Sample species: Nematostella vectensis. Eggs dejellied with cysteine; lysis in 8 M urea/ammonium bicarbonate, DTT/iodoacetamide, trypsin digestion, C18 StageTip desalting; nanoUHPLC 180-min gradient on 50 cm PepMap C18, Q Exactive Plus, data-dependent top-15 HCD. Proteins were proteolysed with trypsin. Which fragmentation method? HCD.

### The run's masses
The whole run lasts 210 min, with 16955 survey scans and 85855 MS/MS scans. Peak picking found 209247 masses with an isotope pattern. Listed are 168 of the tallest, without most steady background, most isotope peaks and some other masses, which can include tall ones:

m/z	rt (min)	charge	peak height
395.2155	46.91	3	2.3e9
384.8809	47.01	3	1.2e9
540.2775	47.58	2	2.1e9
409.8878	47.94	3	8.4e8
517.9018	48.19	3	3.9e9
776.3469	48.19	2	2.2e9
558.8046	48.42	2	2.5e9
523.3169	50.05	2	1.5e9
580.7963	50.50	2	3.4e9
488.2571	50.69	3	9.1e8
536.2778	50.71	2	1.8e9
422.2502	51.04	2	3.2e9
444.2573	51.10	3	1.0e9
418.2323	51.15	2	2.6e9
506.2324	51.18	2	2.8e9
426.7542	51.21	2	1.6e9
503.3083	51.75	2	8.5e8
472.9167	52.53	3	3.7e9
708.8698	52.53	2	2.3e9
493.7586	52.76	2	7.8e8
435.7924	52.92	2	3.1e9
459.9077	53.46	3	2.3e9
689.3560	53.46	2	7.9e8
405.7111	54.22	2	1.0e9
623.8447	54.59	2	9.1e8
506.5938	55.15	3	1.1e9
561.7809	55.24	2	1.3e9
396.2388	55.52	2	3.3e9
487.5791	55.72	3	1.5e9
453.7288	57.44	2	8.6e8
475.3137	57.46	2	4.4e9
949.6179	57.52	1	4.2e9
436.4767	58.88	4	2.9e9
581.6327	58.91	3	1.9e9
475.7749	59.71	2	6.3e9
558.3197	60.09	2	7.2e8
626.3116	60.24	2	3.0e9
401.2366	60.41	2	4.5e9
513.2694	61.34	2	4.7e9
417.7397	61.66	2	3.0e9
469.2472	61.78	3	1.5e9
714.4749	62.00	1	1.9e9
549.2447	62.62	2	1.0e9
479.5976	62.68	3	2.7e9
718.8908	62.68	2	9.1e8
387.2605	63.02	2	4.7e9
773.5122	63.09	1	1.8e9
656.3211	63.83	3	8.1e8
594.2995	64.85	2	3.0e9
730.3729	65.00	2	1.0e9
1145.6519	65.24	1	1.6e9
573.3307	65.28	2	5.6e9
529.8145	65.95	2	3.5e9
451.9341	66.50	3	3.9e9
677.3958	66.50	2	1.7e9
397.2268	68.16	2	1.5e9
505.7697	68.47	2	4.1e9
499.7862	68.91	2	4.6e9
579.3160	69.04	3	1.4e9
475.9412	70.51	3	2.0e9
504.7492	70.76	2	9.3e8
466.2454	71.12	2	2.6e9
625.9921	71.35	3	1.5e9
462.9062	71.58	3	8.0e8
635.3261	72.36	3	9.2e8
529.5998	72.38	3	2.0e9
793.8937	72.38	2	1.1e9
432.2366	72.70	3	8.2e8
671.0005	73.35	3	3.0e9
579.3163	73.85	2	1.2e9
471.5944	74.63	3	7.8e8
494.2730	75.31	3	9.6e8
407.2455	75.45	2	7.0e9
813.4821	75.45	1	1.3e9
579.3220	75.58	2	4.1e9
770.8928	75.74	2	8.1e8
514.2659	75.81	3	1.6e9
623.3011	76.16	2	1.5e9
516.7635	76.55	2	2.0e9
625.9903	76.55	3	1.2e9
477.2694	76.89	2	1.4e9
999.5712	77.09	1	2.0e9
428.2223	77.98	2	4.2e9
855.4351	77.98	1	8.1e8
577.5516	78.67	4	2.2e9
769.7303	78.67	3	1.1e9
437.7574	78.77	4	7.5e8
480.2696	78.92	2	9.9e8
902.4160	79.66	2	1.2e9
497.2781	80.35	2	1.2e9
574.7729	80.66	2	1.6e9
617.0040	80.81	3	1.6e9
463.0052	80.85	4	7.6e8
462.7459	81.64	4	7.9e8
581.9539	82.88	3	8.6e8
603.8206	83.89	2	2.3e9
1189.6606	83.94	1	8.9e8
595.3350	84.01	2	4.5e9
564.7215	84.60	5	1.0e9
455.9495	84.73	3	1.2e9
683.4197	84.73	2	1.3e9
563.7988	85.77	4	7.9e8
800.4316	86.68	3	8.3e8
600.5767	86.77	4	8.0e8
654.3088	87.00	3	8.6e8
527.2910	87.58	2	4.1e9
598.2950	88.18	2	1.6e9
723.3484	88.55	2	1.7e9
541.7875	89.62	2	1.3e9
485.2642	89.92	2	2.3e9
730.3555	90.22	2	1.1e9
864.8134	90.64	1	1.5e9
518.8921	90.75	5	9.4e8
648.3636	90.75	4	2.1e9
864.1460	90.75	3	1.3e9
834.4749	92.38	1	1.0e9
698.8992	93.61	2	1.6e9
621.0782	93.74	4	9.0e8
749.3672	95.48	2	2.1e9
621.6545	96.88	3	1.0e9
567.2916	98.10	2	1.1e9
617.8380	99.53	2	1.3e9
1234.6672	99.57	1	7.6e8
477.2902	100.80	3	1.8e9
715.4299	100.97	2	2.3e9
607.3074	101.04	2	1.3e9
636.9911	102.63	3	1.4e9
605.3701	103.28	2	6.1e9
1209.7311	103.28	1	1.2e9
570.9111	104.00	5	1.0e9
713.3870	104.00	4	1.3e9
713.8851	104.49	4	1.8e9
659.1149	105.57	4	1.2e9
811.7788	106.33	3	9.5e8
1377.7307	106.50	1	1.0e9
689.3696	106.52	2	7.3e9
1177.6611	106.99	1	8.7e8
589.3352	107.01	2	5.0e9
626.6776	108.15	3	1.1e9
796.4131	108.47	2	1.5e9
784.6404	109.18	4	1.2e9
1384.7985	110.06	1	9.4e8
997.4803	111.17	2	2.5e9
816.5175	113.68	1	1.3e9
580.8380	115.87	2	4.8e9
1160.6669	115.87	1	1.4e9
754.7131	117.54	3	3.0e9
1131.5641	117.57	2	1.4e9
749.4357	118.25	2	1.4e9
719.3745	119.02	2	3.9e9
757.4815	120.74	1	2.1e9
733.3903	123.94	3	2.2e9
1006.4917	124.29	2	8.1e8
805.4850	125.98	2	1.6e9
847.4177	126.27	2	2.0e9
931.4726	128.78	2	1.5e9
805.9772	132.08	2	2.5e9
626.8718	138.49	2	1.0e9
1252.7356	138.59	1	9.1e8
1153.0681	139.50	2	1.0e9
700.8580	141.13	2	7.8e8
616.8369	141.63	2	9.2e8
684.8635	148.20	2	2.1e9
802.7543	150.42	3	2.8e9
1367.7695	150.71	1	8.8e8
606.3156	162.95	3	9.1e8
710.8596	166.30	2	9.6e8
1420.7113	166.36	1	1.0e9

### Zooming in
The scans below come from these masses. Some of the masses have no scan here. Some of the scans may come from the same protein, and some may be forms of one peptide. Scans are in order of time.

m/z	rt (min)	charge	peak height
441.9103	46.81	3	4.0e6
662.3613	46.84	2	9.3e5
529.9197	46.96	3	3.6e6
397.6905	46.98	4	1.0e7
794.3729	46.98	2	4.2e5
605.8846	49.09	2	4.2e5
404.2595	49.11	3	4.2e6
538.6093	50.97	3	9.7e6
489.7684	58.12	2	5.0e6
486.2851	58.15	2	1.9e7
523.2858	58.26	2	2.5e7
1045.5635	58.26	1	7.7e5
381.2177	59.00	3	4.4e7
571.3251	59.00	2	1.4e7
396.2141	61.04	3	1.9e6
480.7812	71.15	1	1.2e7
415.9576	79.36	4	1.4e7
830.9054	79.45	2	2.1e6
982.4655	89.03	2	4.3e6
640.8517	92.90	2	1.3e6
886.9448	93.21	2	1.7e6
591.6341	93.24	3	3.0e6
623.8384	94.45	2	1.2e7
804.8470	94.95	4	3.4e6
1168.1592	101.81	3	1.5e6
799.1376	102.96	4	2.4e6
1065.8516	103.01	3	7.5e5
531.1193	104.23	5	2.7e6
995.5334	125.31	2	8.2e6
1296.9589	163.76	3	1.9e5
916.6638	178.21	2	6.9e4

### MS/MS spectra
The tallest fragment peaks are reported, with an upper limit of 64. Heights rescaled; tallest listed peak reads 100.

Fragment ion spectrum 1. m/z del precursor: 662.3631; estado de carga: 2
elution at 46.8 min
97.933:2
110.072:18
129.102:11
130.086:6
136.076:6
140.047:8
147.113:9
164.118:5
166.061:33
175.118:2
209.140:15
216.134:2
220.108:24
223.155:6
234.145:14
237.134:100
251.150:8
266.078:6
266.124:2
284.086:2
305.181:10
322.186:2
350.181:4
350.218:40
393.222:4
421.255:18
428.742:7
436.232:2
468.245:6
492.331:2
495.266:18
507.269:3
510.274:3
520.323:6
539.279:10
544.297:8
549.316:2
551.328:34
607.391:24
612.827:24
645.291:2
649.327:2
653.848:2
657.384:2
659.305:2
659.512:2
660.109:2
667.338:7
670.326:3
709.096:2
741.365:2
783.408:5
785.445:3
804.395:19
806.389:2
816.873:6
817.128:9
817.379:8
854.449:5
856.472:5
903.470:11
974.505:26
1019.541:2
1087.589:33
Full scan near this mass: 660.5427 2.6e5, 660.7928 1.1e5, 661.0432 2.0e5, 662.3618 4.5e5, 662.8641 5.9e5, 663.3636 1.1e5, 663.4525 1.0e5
Likeliest peptide: VHLAVHQAYASK [99%]
Peaks accounted for: {"H immonium": 110.072, "y1-H2O": 129.102, "y1-NH3": 130.086, "Y immonium": 136.076, "y1": 147.113, "a2": 209.140, "y2-H2O": 216.134, "int. HL-CO": 223.155, "y2": 234.145, "b2": 237.134, "int. HL": 251.150, "int. HQ": 266.124, "y3": 305.181, "int. HLA": 322.186, "b3": 350.218, "b7(2+)": 393.222, "b4": 421.255, "b8(2+)": 428.742, "int. AVHQ": 436.232, "y4": 468.245, "a5": 492.331, "b9(2+)": 510.274, "b5": 520.323, "y5": 539.279, "y10(2+)": 544.297, "y11(2+)": 612.827, "y6-H2O": 649.327, "p-NH3(2+)": 653.848, "b6": 657.384, "y6": 667.338, "b7": 785.445, "y7": 804.395, "b8": 856.472, "y8": 903.470, "y9": 974.505, "b9": 1019.541, "y10": 1087.589}

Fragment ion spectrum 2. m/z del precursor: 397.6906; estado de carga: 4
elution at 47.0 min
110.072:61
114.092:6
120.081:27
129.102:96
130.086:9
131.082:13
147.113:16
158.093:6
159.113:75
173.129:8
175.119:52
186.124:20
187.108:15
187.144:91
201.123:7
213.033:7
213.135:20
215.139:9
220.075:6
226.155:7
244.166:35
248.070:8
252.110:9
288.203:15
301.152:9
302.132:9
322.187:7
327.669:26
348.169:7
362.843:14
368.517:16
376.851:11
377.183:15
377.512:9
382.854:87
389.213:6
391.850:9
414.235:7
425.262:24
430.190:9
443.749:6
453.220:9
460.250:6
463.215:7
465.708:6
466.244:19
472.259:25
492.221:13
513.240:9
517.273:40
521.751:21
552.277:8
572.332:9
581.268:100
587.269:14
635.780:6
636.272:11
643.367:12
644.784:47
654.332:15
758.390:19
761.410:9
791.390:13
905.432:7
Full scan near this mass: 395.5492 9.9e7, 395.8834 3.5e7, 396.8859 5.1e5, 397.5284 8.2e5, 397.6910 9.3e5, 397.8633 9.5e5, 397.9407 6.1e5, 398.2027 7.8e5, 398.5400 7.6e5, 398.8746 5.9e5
Likeliest peptide: LSVDMHNHHGAVDR [99%]
Peaks accounted for: {"H immonium": 110.072, "y1-NH3": 158.093, "a2": 173.129, "y1": 175.119, "b2": 201.123, "int. SVD": 302.132, "y6(2+)": 327.669, "y9(3+)": 348.169, "y3": 389.213, "y10(3+)": 391.850, "y11(3+)": 430.190, "y8(2+)": 453.220, "y4": 460.250, "y12(3+)": 463.215, "y13(3+)": 492.221, "y9-NH3(2+)": 513.240, "y5": 517.273, "y9(2+)": 521.751, "y10(2+)": 587.269, "y11-H2O(2+)": 635.780, "y11-NH3(2+)": 636.272, "y11(2+)": 644.784, "y6": 654.332, "y7": 791.390, "y8": 905.432}
Probable co-eluting peptide: SC[+57.0215]GKDAFHIR [z=3] - b2 248.070, y2 288.203, y3 425.262, y4 572.332, y5 643.367, y6 758.390

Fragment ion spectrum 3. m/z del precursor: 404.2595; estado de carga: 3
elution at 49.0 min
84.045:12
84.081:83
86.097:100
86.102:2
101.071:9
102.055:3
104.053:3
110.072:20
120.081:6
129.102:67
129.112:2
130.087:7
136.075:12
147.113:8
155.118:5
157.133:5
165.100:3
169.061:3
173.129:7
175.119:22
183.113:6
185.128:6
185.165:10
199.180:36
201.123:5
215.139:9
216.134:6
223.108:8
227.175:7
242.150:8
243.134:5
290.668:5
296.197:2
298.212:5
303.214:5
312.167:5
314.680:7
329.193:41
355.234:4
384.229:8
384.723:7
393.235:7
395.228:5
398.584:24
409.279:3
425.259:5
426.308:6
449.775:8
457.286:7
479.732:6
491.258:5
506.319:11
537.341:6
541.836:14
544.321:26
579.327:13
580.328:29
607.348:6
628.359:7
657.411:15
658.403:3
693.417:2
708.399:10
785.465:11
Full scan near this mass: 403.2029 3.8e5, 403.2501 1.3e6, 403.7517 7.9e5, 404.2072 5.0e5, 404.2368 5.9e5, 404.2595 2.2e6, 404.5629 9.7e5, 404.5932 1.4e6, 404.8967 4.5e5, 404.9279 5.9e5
Likeliest peptide: KALIQLSKPGR [99%]
Peaks accounted for: {"Q-NH3 immonium": 84.045, "K-NH3 immonium": 84.081, "L/I immonium": 86.097, "Q immonium": 101.071, "R immonium": 129.112, "int. AL-CO": 157.133, "y3(2+)": 165.100, "int. LS-CO": 173.129, "y1": 175.119, "b2-NH3": 183.113, "int. AL": 185.128, "int. LI-CO": 199.180, "int. LS": 201.123, "int. SK": 216.134, "int. LI": 227.175, "int. IQ": 242.150, "b3-NH3": 296.197, "int. ALI": 298.212, "y3-NH3": 312.167, "y3": 329.193, "int. LIQ": 355.234, "y7-H2O(2+)": 384.229, "y7-NH3(2+)": 384.723, "y7(2+)": 393.235, "p-NH3(3+)": 398.584, "b4-NH3": 409.279, "b4": 426.308, "y8(2+)": 449.775, "y4": 457.286, "y9(2+)": 506.319, "b5-NH3": 537.341, "y10(2+)": 541.836, "y5": 544.321, "y6": 657.411, "y7": 785.465}

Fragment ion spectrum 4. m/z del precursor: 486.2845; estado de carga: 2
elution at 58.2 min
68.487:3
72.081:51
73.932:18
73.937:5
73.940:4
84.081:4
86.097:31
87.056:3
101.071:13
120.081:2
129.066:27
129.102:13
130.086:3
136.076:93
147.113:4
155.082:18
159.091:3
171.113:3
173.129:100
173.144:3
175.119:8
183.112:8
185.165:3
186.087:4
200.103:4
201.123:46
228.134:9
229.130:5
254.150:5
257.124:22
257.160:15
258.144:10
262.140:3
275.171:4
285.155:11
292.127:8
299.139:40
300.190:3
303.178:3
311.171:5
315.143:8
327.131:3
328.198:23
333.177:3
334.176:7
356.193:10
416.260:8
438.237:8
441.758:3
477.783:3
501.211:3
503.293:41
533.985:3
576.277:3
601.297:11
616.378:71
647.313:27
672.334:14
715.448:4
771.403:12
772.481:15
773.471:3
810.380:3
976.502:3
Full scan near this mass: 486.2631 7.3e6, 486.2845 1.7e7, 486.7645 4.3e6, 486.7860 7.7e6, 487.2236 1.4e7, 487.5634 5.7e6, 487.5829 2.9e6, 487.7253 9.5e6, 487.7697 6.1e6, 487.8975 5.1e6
Likeliest peptide: AGAGVLSIQR [99%]
Peaks accounted for: {"V immonium": 72.081, "L/I immonium": 86.097, "a2": 101.071, "b2": 129.066, "y1": 175.119, "int. GAG": 186.087, "b3": 200.103, "int. AGV": 228.134, "a4": 229.130, "b4": 257.124, "int. GAGV": 285.155, "int. VLS": 300.190, "y2": 303.178, "a5": 328.198, "b5": 356.193, "y3": 416.260, "y9-H2O(2+)": 441.758, "y4": 503.293, "y5": 616.378, "y6": 715.448}
Probable co-eluting peptide: YYAGWADK [z=2] - y1 147.113, y2 262.140, b2 327.131, y3 333.177, y5 576.277, y6 647.313, y7 810.380

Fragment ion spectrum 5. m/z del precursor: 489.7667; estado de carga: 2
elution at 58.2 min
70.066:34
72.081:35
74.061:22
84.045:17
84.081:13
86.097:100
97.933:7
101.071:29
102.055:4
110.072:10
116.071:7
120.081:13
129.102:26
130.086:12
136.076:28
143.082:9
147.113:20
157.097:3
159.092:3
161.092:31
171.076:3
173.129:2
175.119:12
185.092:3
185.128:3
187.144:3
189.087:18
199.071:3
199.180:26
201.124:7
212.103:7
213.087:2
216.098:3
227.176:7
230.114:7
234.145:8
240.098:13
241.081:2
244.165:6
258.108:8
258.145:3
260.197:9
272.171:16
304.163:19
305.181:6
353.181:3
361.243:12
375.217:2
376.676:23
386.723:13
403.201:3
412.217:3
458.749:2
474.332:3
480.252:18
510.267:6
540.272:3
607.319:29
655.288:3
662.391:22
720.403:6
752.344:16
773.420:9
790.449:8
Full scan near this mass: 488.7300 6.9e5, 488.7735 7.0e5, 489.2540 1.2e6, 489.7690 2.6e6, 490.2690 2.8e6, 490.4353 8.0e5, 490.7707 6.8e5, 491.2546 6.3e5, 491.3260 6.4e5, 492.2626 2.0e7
Likeliest peptide: TSQGMLTLK [99%]
Peaks accounted for: {"a1": 74.061, "Q-NH3 immonium": 84.045, "K-NH3 immonium": 84.081, "L/I immonium": 86.097, "Q immonium": 101.071, "y1-H2O": 129.102, "y1-NH3": 130.086, "y1": 147.113, "a2": 161.092, "b2-H2O": 171.076, "b2": 189.087, "y2": 260.197, "y3": 361.243, "y7-H2O(2+)": 386.723, "int. GMLT": 403.201, "y4": 474.332, "y6": 662.391, "y7-NH3": 773.420, "y7": 790.449}

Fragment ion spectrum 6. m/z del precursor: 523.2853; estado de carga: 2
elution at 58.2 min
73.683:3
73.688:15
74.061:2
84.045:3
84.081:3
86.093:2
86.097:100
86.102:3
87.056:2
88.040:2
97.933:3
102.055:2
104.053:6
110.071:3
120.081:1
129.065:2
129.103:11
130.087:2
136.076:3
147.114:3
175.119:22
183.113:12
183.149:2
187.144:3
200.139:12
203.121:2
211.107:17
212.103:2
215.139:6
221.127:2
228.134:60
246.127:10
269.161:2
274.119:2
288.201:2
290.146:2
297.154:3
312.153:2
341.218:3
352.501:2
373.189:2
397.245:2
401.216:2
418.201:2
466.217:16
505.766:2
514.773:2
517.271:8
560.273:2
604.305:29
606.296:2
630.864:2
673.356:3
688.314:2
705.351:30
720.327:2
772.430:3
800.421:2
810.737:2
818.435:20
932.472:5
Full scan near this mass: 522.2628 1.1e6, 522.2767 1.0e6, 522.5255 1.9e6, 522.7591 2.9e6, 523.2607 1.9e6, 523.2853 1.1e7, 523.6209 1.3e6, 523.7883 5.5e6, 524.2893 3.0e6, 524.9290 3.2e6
Likeliest peptide: LNLTSVQDR [99%]
Peaks accounted for: {"T immonium": 74.061, "Q-NH3 immonium": 84.045, "L/I immonium": 86.097, "N immonium": 87.056, "D immonium": 88.040, "y1": 175.119, "int. LT-CO": 187.144, "a2": 200.139, "b2-NH3": 211.107, "int. LT": 215.139, "b2": 228.134, "y2": 290.146, "b3": 341.218, "y3": 418.201, "p-NH3(2+)": 514.773, "y4": 517.271, "y5": 604.305, "y6": 705.351, "y7-H2O": 800.421, "y7": 818.435, "y8": 932.472}

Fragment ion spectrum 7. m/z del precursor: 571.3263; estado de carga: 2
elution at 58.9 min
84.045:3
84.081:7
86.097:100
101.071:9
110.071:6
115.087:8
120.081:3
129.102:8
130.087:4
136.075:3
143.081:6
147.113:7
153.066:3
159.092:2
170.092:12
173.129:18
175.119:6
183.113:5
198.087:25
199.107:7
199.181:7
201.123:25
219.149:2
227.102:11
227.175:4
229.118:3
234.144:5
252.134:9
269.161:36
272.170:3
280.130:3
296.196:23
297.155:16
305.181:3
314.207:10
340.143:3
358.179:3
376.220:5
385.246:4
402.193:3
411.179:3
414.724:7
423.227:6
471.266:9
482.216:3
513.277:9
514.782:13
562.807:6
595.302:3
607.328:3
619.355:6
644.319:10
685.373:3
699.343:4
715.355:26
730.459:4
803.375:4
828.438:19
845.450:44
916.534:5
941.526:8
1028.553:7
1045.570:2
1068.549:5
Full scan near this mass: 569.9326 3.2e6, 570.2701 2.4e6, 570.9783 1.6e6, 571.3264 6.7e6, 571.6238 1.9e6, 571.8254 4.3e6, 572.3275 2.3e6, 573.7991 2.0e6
Likeliest peptide: ISLLAMHAASK [99%]
Peaks accounted for: {"K-NH3 immonium": 84.081, "L/I immonium": 86.097, "H immonium": 110.071, "int. AA-CO": 115.087, "y1-H2O": 129.102, "y1-NH3": 130.087, "int. AA": 143.081, "y1": 147.113, "a2": 173.129, "b2-H2O": 183.113, "int. LL-CO": 199.181, "b2": 201.123, "int. LL": 227.175, "y2": 234.144, "b3-H2O": 296.196, "y3": 305.181, "b3": 314.207, "int. AMH": 340.143, "y7(2+)": 358.179, "y4": 376.220, "int. SLLA": 385.246, "int. AMHA": 411.179, "y8(2+)": 414.724, "y9(2+)": 471.266, "y5": 513.277, "y10(2+)": 514.782, "p-NH3(2+)": 562.807, "y6": 644.319, "y7": 715.355, "y8": 828.438, "y9": 941.526, "y10": 1028.553}

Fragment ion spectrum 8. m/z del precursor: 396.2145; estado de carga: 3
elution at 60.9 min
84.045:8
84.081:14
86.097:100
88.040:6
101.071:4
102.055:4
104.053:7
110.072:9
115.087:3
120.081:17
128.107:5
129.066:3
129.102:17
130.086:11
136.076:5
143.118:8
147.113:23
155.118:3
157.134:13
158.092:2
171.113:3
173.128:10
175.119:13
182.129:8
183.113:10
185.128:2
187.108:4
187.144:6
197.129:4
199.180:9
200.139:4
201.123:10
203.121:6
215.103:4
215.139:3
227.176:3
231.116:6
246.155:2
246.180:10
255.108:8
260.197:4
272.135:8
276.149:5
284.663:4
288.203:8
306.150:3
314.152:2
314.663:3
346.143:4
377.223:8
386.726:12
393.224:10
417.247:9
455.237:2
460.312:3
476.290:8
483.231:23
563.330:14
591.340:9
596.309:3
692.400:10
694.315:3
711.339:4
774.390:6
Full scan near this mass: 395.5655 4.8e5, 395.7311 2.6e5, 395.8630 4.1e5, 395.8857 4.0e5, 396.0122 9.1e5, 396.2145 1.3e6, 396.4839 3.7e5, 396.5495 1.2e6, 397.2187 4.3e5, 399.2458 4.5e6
Likeliest peptide: DRPNLDVMVK [99%]
Peaks accounted for: {"K-NH3 immonium": 84.081, "L/I immonium": 86.097, "a1": 88.040, "M immonium": 104.053, "y1-H2O": 129.102, "y1-NH3": 130.086, "y1": 147.113, "int. DV-CO": 187.108, "int. VM-CO": 203.121, "int. DV": 215.103, "int. VM": 231.116, "y2": 246.180, "b2-NH3": 255.108, "b2": 272.135, "int. DVM": 346.143, "y3": 377.223, "a4": 455.237, "y4": 476.290, "b4": 483.231, "b5": 596.309, "b6-NH3": 694.315, "b6": 711.339}

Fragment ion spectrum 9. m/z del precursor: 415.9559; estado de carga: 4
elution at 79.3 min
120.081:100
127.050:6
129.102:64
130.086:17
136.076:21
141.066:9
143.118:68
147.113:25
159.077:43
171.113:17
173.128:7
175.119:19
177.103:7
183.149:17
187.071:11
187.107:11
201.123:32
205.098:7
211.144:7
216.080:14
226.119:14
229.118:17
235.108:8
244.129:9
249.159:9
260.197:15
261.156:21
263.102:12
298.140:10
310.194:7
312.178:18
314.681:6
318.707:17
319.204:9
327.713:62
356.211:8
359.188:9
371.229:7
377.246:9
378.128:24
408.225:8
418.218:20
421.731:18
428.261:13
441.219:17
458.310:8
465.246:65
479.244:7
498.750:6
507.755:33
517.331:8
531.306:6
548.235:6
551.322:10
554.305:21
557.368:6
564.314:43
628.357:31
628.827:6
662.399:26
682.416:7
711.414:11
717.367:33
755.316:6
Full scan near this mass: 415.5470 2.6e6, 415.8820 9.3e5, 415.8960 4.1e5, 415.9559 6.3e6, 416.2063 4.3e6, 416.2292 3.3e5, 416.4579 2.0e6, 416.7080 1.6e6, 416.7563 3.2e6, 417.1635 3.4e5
Likeliest peptide: GLFDDVGDMGHKELK [99%]
Peaks accounted for: {"F immonium": 120.081, "y1-H2O": 129.102, "y1-NH3": 130.086, "a2": 143.118, "y1": 147.113, "b2": 171.113, "y2": 260.197, "y6(2+)": 356.211, "y3-H2O": 371.229, "int. FDD": 378.128, "y7(2+)": 421.731, "y8(2+)": 479.244, "y9-H2O(2+)": 498.750, "y9(2+)": 507.755, "y4": 517.331, "b5": 548.235, "y6": 711.414}

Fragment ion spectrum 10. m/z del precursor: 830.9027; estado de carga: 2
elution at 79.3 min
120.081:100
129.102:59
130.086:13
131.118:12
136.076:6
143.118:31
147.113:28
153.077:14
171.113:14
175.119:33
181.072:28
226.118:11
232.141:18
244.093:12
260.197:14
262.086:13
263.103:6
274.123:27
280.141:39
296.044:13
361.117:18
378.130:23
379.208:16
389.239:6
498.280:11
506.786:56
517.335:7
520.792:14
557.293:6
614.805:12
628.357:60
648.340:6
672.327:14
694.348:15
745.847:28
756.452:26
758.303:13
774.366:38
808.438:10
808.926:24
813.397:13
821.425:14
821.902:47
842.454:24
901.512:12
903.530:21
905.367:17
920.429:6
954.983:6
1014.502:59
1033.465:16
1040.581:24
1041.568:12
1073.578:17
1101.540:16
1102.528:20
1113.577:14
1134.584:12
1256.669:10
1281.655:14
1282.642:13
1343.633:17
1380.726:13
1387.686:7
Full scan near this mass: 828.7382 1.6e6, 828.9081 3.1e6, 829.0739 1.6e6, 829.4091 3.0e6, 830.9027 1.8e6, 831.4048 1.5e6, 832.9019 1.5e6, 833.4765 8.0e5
The same neutral mass as scan 9, at another charge and at about the same time. The peaks in common include scan 9's b2, y1, y2 and y4.
Likeliest peptide: GLFDDVGDMGHKELK [98%]
Peaks accounted for: {"F immonium": 120.081, "y1-H2O": 129.102, "y1-NH3": 130.086, "a2": 143.118, "y1": 147.113, "b2": 171.113, "y2": 260.197, "int. GDMG": 361.117, "int. FDD": 378.130, "y3": 389.239, "y4": 517.335, "y10(2+)": 557.293, "y11(2+)": 614.805, "y13(2+)": 745.847, "p-H2O(2+)": 821.902, "y7": 842.454, "y9": 1014.502, "y10": 1113.577, "y12": 1343.633}

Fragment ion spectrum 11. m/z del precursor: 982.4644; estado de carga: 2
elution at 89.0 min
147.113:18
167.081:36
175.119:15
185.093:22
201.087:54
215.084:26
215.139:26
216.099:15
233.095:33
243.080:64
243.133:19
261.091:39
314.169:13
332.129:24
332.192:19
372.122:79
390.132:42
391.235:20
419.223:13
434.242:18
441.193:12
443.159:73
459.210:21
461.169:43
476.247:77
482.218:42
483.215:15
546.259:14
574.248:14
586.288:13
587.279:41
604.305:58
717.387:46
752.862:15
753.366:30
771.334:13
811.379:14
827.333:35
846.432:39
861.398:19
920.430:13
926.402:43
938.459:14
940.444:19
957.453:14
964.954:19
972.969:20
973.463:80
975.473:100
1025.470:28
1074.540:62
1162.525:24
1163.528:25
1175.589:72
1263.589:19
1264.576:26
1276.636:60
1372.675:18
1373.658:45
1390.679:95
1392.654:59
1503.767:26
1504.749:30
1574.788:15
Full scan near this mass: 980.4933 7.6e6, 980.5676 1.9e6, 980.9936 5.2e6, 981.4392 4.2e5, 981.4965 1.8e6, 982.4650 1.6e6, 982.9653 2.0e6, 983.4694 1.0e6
Likeliest peptide: ELTDLGATHVVTEDFC[+57.0215]R selected as M+1 [99%]
Peaks accounted for: {"y1": 175.119, "a2": 215.139, "b2": 243.133, "b4-H2O": 441.193, "b4": 459.210, "y3": 482.218, "y13(2+)": 752.862, "y13(2+) iso1": 753.366, "y6": 827.333, "y7": 926.402, "b9": 938.459, "p-H2O(2+)": 972.969, "p-NH3(2+)": 973.463, "y8": 1025.470, "y9": 1162.525, "y9 iso1": 1163.528, "y10": 1263.589}

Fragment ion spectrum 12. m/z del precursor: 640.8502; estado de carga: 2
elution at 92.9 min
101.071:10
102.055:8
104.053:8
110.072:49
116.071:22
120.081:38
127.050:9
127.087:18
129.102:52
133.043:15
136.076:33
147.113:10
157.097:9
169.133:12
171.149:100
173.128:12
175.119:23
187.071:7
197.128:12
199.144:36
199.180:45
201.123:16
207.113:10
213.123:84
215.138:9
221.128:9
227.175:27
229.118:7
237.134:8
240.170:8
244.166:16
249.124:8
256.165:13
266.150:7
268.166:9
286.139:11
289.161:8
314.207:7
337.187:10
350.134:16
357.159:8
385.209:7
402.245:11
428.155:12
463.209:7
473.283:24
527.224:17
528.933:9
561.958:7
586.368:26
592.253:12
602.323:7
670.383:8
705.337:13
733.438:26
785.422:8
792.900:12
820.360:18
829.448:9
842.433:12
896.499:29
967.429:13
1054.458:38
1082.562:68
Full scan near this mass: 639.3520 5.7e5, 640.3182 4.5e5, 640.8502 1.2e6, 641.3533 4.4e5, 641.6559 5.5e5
Likeliest peptide: VVGEYFIAINR [99%]
Peaks accounted for: {"E immonium": 102.055, "F immonium": 120.081, "Y immonium": 136.076, "a2": 171.149, "y1": 175.119, "b2": 199.144, "b3": 256.165, "int. VGE": 286.139, "y2": 289.161, "int. GEY": 350.134, "b4": 385.209, "y3": 402.245, "y4": 473.283, "y5": 586.368, "y6": 733.438, "y7": 896.499, "y9": 1082.562}

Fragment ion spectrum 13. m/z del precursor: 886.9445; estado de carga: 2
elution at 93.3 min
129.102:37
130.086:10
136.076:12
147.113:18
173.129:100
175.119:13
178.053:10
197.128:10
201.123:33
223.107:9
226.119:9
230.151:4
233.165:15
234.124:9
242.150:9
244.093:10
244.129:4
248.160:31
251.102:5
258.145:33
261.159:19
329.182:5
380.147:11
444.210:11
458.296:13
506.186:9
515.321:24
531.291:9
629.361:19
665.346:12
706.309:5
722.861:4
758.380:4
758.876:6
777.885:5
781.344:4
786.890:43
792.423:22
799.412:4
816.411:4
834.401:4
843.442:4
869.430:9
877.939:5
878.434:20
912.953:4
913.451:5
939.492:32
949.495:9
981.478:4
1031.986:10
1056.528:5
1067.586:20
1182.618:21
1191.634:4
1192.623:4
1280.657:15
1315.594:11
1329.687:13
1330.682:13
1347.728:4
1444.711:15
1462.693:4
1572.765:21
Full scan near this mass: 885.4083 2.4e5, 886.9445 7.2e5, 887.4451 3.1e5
Likeliest peptide: SIGADFDKFYNGPLTK [99%]
Peaks accounted for: {"y1-H2O": 129.102, "y1-NH3": 130.086, "Y immonium": 136.076, "y1": 147.113, "a2": 173.129, "b2": 201.123, "a3": 230.151, "int. IGA": 242.150, "int. GAD": 244.093, "int. DK": 244.129, "y2": 248.160, "b3": 258.145, "b4": 329.182, "b5": 444.210, "y4": 458.296, "y5": 515.321, "y6": 629.361, "y11(2+)": 665.346, "b7": 706.309, "y12(2+)": 722.861, "y13(2+)": 758.380, "y13(2+) iso1": 758.876, "y14-H2O(2+)": 777.885, "y14(2+)": 786.890, "y7": 792.423, "b8": 834.401, "p-H2O(2+)": 877.939, "p-NH3(2+)": 878.434, "y8": 939.492, "b9": 981.478, "y9": 1067.586, "y10": 1182.618, "b12": 1315.594, "y11": 1329.687, "y11 iso1": 1330.682, "y12": 1444.711, "y14": 1572.765}

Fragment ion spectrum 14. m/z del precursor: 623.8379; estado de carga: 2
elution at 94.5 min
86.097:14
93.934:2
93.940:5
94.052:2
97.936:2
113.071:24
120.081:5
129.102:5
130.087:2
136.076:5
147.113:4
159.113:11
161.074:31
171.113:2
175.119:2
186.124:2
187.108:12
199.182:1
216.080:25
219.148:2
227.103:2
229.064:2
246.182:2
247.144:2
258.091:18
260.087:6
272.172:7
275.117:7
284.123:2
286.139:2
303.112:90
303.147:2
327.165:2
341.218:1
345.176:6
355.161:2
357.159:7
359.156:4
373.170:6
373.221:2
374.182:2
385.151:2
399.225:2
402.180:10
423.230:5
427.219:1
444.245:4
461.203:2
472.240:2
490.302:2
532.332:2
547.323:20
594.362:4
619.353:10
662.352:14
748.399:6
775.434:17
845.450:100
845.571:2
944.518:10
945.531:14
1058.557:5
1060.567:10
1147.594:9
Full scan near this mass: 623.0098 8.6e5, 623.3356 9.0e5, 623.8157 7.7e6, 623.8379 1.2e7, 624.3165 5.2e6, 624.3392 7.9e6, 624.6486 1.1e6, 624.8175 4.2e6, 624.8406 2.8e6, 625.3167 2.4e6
Likeliest peptide: VSDGLLDGPFVK [99%]
Peaks accounted for: {"L/I immonium": 86.097, "F immonium": 120.081, "y1-H2O": 129.102, "y1-NH3": 130.087, "y1": 147.113, "a2": 159.113, "b2": 187.108, "y2": 246.182, "int. SDG": 260.087, "b3-H2O": 284.123, "int. DGL": 286.139, "b4": 359.156, "int. SDGL": 373.170, "int. DGLL": 399.225, "a5": 444.245, "b5": 472.240, "y4": 490.302, "y5": 547.323, "y6": 662.352, "y7": 775.434, "y9": 945.531, "y10": 1060.567, "y11": 1147.594}

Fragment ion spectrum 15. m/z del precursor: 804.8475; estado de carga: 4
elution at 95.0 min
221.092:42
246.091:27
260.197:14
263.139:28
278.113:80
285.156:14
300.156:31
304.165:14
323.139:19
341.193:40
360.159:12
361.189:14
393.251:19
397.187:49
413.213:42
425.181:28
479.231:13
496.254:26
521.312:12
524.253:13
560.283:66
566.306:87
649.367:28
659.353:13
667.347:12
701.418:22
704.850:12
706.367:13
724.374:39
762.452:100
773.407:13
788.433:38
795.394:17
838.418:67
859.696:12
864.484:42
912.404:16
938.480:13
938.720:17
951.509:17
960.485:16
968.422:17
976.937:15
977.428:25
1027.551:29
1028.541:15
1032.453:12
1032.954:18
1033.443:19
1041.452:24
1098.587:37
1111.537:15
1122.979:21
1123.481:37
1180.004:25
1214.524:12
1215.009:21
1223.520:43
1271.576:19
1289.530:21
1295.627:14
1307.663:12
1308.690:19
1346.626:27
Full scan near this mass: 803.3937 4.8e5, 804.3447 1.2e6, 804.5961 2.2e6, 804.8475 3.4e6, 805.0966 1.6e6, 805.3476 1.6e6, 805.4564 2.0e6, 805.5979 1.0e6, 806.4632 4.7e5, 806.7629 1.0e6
Likeliest peptide: GYGFVNMSNYEEAC[+57.0215]HAIC[+57.0215]C[+57.0215]LNGTPQHGK selected as M+2 [98%]
Peaks accounted for: {"b2": 221.092, "int. NM": 246.091, "b3": 278.113, "int. LNG": 285.156, "int. GFV": 304.165, "y3": 341.193, "int. FVN": 361.189, "a4": 397.187, "b4": 425.181, "a5": 496.254, "b5": 524.253, "y5": 566.306, "y6": 667.347, "y7-H2O": 706.367, "y7": 724.374, "y8": 838.418, "y22(3+)": 859.696, "y16(2+)": 912.404, "y9": 951.509, "y17-NH3(2+)": 968.422, "y17(2+)": 976.937, "y18-H2O(2+)": 1032.453, "y18-H2O(2+) iso1": 1032.954, "y18(2+)": 1041.452, "y10": 1111.537, "y19(2+)": 1122.979, "y19(2+) iso1": 1123.481, "y20(2+)": 1180.004, "y21-H2O(2+)": 1214.524, "y21-NH3(2+)": 1215.009, "y21(2+)": 1223.520, "y11": 1271.576}

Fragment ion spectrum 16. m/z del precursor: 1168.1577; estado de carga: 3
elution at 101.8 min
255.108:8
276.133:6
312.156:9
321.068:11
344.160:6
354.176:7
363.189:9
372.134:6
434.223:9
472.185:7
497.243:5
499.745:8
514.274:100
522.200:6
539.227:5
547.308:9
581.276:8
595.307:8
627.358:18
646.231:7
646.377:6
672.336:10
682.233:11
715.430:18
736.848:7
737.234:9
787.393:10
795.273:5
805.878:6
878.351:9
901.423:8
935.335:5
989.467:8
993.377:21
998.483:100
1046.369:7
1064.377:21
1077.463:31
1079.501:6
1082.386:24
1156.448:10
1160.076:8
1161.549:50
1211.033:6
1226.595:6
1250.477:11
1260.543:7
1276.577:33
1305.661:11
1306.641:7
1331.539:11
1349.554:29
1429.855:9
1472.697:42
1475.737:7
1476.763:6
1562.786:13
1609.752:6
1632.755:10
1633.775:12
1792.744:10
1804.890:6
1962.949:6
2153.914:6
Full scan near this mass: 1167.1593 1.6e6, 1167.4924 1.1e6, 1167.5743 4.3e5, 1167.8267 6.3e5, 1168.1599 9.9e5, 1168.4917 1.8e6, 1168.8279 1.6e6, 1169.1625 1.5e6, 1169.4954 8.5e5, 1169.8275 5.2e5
Likeliest peptide: EGTFC[+57.0215]C[+57.0215]PTEPAVPTYC[+57.0215]C[+57.0215]PVDYPNC[+57.0215]LPNQR [90%]
Peaks accounted for: {"int. PVD": 312.156, "int. C[+57.0215]C[+57.0215]": 321.068, "int. PNC[+57.0215]": 372.134, "int. C[+57.0215]PVD": 472.185, "y4-NH3": 497.243, "y8(2+)": 499.745, "y4": 514.274, "int. PTYC[+57.0215]": 522.200, "y9(2+)": 581.276, "int. PTEPAV": 595.307, "y5": 627.358, "int. PTYC[+57.0215]C[+57.0215]": 682.233, "y12(2+)": 736.848, "b6-H2O": 737.234, "y6": 787.393, "y7": 901.423, "b8-H2O": 935.335, "y8": 998.483, "b9-H2O": 1064.377, "y17(2+)": 1077.463, "b9": 1082.386, "y9": 1161.549, "y20(2+)": 1211.033, "b11": 1250.477, "y10": 1276.577, "b12-H2O": 1331.539, "b12": 1349.554, "y12": 1472.697, "y13": 1632.755, "y14": 1792.744, "y17": 2153.914}

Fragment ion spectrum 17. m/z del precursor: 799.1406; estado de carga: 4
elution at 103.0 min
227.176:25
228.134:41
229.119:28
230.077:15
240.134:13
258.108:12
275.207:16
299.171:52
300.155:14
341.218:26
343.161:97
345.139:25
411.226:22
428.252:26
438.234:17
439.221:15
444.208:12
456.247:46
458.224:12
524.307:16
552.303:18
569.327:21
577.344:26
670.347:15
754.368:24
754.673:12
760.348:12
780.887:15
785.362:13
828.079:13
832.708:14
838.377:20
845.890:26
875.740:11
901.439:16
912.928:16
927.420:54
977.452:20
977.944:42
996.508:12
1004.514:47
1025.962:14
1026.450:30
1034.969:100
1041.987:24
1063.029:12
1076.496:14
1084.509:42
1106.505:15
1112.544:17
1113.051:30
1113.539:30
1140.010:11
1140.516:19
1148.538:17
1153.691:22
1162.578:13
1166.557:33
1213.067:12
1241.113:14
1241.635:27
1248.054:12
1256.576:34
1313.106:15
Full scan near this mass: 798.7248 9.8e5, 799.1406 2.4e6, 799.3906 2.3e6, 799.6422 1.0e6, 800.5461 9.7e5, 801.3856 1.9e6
Likeliest peptide: LDNLLLSEQVNTYC[+57.0215]QHVHQFSTQSFGK [99%]
Peaks accounted for: {"int. LL": 227.176, "int. NL": 228.134, "b2": 229.119, "int. DN": 230.077, "int. EQ": 258.108, "int. NLL": 341.218, "b3": 343.161, "int. SEQ": 345.139, "a4": 428.252, "y4": 438.234, "b4-NH3": 439.221, "int. SEQV": 444.208, "b4": 456.247, "int. LSEQ": 458.224, "b5-NH3": 552.303, "b5": 569.327, "y7": 754.368, "y14(2+)": 845.890, "y22(3+)": 875.740, "y8": 901.439, "y15(2+)": 927.420, "y16(2+)": 977.944, "y17-H2O(2+)": 1025.962, "y17-NH3(2+)": 1026.450, "y17(2+)": 1034.969, "y18(2+)": 1084.509, "y19-NH3(2+)": 1140.010, "y19-NH3(2+) iso1": 1140.516, "y19(2+)": 1148.538, "y10": 1166.557, "y20(2+)": 1213.067, "y21-NH3(2+)": 1248.054, "y21(2+)": 1256.576, "y22(2+)": 1313.106}

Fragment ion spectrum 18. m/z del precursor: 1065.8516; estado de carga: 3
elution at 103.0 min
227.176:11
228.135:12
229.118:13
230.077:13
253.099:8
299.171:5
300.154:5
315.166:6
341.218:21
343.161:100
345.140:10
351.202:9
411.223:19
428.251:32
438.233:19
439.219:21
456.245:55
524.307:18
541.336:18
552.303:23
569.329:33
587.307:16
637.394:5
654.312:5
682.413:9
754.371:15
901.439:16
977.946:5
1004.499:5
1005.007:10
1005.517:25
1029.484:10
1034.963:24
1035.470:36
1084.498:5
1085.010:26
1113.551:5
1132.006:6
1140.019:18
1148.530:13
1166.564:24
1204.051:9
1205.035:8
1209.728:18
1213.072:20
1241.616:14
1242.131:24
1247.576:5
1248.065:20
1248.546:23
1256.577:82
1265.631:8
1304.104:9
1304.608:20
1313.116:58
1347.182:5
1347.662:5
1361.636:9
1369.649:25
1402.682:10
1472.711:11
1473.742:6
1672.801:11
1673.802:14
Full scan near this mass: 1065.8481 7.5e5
Likeliest peptide: LDNLLLSEQVNTYC[+57.0215]QHVHQFSTQSFGK selected as M+2 [99%]
Peaks accounted for: {"int. LL": 227.176, "int. NL": 228.135, "b2": 229.118, "int. DN": 230.077, "a3": 315.166, "int. NLL": 341.218, "b3": 343.161, "int. SEQ": 345.140, "y3": 351.202, "a4": 428.251, "y4": 438.233, "b4-NH3": 439.219, "b4": 456.245, "a5": 541.336, "b5-NH3": 552.303, "b5": 569.329, "b6": 682.413, "y7": 754.371, "y8": 901.439, "y16(2+)": 977.946, "y17(2+)": 1034.963, "y17(2+) iso1": 1035.470, "y18(2+)": 1084.498, "y19-NH3(2+)": 1140.019, "y19(2+)": 1148.530, "y10": 1166.564, "y20-H2O(2+)": 1204.051, "y21-NH3(2+)": 1248.065, "y21(2+)": 1256.577, "y11": 1265.631, "y22-H2O(2+)": 1304.104, "y22-NH3(2+)": 1304.608, "y22(2+)": 1313.116, "y23(2+)": 1369.649, "y12": 1402.682}

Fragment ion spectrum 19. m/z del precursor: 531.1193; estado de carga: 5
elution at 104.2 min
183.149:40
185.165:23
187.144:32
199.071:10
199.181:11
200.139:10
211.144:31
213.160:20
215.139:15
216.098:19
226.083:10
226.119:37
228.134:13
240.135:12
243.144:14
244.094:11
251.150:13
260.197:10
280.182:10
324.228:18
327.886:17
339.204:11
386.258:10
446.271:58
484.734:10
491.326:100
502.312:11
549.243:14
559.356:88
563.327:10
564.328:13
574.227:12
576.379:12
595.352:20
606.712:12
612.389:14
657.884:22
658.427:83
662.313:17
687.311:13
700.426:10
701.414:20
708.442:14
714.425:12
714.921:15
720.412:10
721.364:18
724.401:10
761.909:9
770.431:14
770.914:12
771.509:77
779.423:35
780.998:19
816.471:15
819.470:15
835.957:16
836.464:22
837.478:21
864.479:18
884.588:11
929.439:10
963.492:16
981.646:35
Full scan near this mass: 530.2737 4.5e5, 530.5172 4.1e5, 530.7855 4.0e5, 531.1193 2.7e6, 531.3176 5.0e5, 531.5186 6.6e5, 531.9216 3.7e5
Likeliest peptide: NELHNLLEKPQLAGIPILVLGNKK [99%]
Peaks accounted for: {"int. IP-CO": 183.149, "int. LV-CO": 185.165, "int. NL-CO": 200.139, "int. IP": 211.144, "int. LV": 213.160, "a2": 216.098, "b2-H2O": 226.083, "int. PQ": 226.119, "int. NL": 228.134, "int. NK": 243.144, "b2": 244.094, "int. LH": 251.150, "y5(2+)": 280.182, "int. IPI": 324.228, "y9(3+)": 327.886, "int. PQL": 339.204, "y7(2+)": 386.258, "y4": 446.271, "y9(2+)": 491.326, "y5": 559.356, "y11(2+)": 576.379, "y17(3+)": 606.712, "y6": 658.427, "b6": 721.364, "b14-NH3(2+)": 770.914, "y7": 771.509, "b14(2+)": 779.423, "y15(2+)": 780.998, "b15(2+)": 835.957, "b15(2+) iso1": 836.464, "y8": 884.588, "b8": 963.492, "y9": 981.646}

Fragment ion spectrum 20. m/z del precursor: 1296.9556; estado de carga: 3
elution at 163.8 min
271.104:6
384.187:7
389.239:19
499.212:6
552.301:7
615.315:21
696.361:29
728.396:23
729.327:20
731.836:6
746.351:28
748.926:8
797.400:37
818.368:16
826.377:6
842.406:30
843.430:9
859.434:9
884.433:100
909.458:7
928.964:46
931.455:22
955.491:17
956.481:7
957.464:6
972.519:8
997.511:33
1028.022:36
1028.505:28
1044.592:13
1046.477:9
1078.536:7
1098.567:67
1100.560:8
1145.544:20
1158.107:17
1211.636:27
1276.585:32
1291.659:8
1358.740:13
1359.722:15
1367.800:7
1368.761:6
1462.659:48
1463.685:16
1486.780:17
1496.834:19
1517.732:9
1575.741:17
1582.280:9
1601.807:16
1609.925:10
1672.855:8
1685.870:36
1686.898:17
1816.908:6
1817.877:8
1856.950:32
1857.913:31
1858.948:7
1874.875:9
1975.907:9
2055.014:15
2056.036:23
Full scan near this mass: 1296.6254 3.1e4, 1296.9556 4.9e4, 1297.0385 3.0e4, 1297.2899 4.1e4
Likeliest peptide: NSSLMNVLLC[+57.0215]ELDENTPTPSADQFLTLSTGSYLEK selected as M+1 [80%]; alternatively NSSLMNVLLC[+57.0215]ELDEN[+0.9840]TPTPSADQFLTLSTGSYLEK [15%]
Either deamidation, or the instrument picked a heavier isotope.
Peaks accounted for, assuming the first: {"b3-H2O": 271.104, "b4-H2O": 384.187, "y3": 389.239, "int. PSADQ": 499.212, "y4": 552.301, "y6": 696.361, "b7-NH3": 729.327, "b7": 746.351, "y7": 797.400, "b8-NH3": 842.406, "b8": 859.434, "y8": 884.433, "y17(2+)": 928.964, "b9-NH3": 955.491, "b9": 972.519, "y9": 997.511, "y19(2+)": 1028.022, "y20(2+)": 1078.536, "y10": 1098.567, "y11": 1211.636, "y12": 1358.740, "y13": 1486.780, "y14": 1601.807, "y15": 1672.855, "y17": 1856.950, "y19": 2055.014}

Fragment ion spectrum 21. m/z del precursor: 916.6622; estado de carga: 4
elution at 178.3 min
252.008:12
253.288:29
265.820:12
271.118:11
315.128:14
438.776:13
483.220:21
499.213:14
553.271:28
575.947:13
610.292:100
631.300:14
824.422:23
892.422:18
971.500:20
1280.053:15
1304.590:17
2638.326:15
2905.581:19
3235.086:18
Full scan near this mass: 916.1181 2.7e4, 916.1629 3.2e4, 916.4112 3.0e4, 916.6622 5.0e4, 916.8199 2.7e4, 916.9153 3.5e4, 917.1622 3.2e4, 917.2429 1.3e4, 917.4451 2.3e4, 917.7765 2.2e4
Likeliest peptide: DAQSVISTFESLC[+57.0215]C[+57.0215]SVQNTMVDMSFTLGGSSFR selected as M+2 [50%]; alternatively DAQSVISTFESLC[+57.0215]C[+57.0215]SVQN[+0.9840]TMVDMSFTLGGSSFR selected as M+1 [5%]; alternatively something unlisted [45%]
Either deamidation, or the instrument picked a heavier isotope.
Peaks accounted for, assuming the first: {"b3": 315.128, "b5-H2O": 483.220, "y5": 553.271, "y6": 610.292, "y8": 824.422, "y9": 971.500, "y12": 1304.590}

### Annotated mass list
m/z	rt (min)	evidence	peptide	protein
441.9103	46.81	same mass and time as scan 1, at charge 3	VHLAVHQAYASK	Uncharacterized protein (A7S1R9)
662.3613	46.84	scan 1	VHLAVHQAYASK	Uncharacterized protein (A7S1R9)
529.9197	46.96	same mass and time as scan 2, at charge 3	LSVDMHNHHGAVDR	Uncharacterized protein (A7S1R9)
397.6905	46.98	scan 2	LSVDMHNHHGAVDR	Uncharacterized protein (A7S1R9)
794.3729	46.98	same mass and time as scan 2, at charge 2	LSVDMHNHHGAVDR	Uncharacterized protein (A7S1R9)
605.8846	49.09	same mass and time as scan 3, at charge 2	KALIQLSKPGR	Uncharacterized protein (A7S1R9)
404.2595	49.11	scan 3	KALIQLSKPGR	Uncharacterized protein (A7S1R9)
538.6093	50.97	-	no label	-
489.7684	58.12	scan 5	TSQGMLTLK	v1g168210
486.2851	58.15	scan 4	AGAGVLSIQR	Uncharacterized protein (A7S1R9)
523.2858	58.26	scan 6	LNLTSVQDR	ADP-ribosylation factor-like protein 8B (A7RT65)
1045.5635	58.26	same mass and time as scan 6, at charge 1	LNLTSVQDR	ADP-ribosylation factor-like protein 8B (A7RT65)
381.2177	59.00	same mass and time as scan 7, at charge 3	ISLLAMHAASK	Uncharacterized protein (A7S1R9)
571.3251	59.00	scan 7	ISLLAMHAASK	Uncharacterized protein (A7S1R9)
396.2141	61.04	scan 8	DRPNLDVMVK	Enoyl-[acyl-carrier-protein] reductase, mitochondrial (A7RLW5)
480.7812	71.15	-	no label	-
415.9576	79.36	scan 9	GLFDDVGDMGHKELK	Uncharacterized protein (A7S1R9)
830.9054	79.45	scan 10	GLFDDVGDMGHKELK	Uncharacterized protein (A7S1R9)
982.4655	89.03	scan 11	ELTDLGATHVVTEDFC[+57.0215]R selected as M+1	Enoyl-[acyl-carrier-protein] reductase, mitochondrial (A7RLW5)
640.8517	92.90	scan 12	VVGEYFIAINR	Uncharacterized protein (A7S1R9)
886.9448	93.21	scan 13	SIGADFDKFYNGPLTK	Uncharacterized protein (A7S7F4)
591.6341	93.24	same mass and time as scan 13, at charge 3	SIGADFDKFYNGPLTK	Uncharacterized protein (A7S7F4)
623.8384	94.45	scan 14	VSDGLLDGPFVK	Uncharacterized protein (A7S1R9)
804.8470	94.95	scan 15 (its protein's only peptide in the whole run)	GYGFVNMSNYEEAC[+57.0215]HAIC[+57.0215]C[+57.0215]LNGTPQHGK selected as M+2	RRM domain-containing protein (A7SN30) (rests on one peptide)
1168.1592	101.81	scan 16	EGTFC[+57.0215]C[+57.0215]PTEPAVPTYC[+57.0215]C[+57.0215]PVDYPNC[+57.0215]LPNQR	Uncharacterized protein (A7S7F4)
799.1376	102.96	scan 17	LDNLLLSEQVNTYC[+57.0215]QHVHQFSTQSFGK	v1g168210
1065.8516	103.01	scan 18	LDNLLLSEQVNTYC[+57.0215]QHVHQFSTQSFGK selected as M+2	v1g168210
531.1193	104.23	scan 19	NELHNLLEKPQLAGIPILVLGNKK	ADP-ribosylation factor-like protein 8B (A7RT65)
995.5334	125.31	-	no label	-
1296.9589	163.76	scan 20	NSSLMNVLLC[+57.0215]ELDENTPTPSADQFLTLSTGSYLEK selected as M+1 (uncertain)	v1g168210
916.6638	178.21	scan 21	DAQSVISTFESLC[+57.0215]C[+57.0215]SVQNTMVDMSFTLGGSSFR selected as M+2 (uncertain)	Uncharacterized protein (A7S7F4), if the peptide is right

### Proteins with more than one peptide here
- Scans 1, 2, 3, 4, 7, 9, 10, 12 and 14: 8 peptides of Uncharacterized protein (NEMVEDRAFT_v1g242245, A7S1R9). These scans cover residues 146-156, 188-198, 200-225, 253-264, 301-324 and 329-340 of its 347 residues.
- Scans 5, 17, 18 and 20: 3 peptides of Eukaryotic translation initiation factor 3 subunit H (v1g168210, A7SA47). These scans cover residues 137-145, 187-221 and 294-320 of its 332 residues.
- Scans 6 and 19: 2 peptides of ADP-ribosylation factor-like protein 8B (NEMVEDRAFT_v1g236613, A7RT65). These scans cover residues 109-132 and 147-155 of its 185 residues.
- Scans 8 and 11: 2 peptides of Enoyl-[acyl-carrier-protein] reductase, mitochondrial (NEMVEDRAFT_v1g228294, A7RLW5). These scans cover residues 171-197 of its 329 residues.
- Scans 13 and 16: 2 peptides of Uncharacterized protein (NEMVEDRAFT_v1g243369, A7S7F4). These scans cover residues 96-111 and 284-312 of its 329 residues. Scan 21 may belong here too.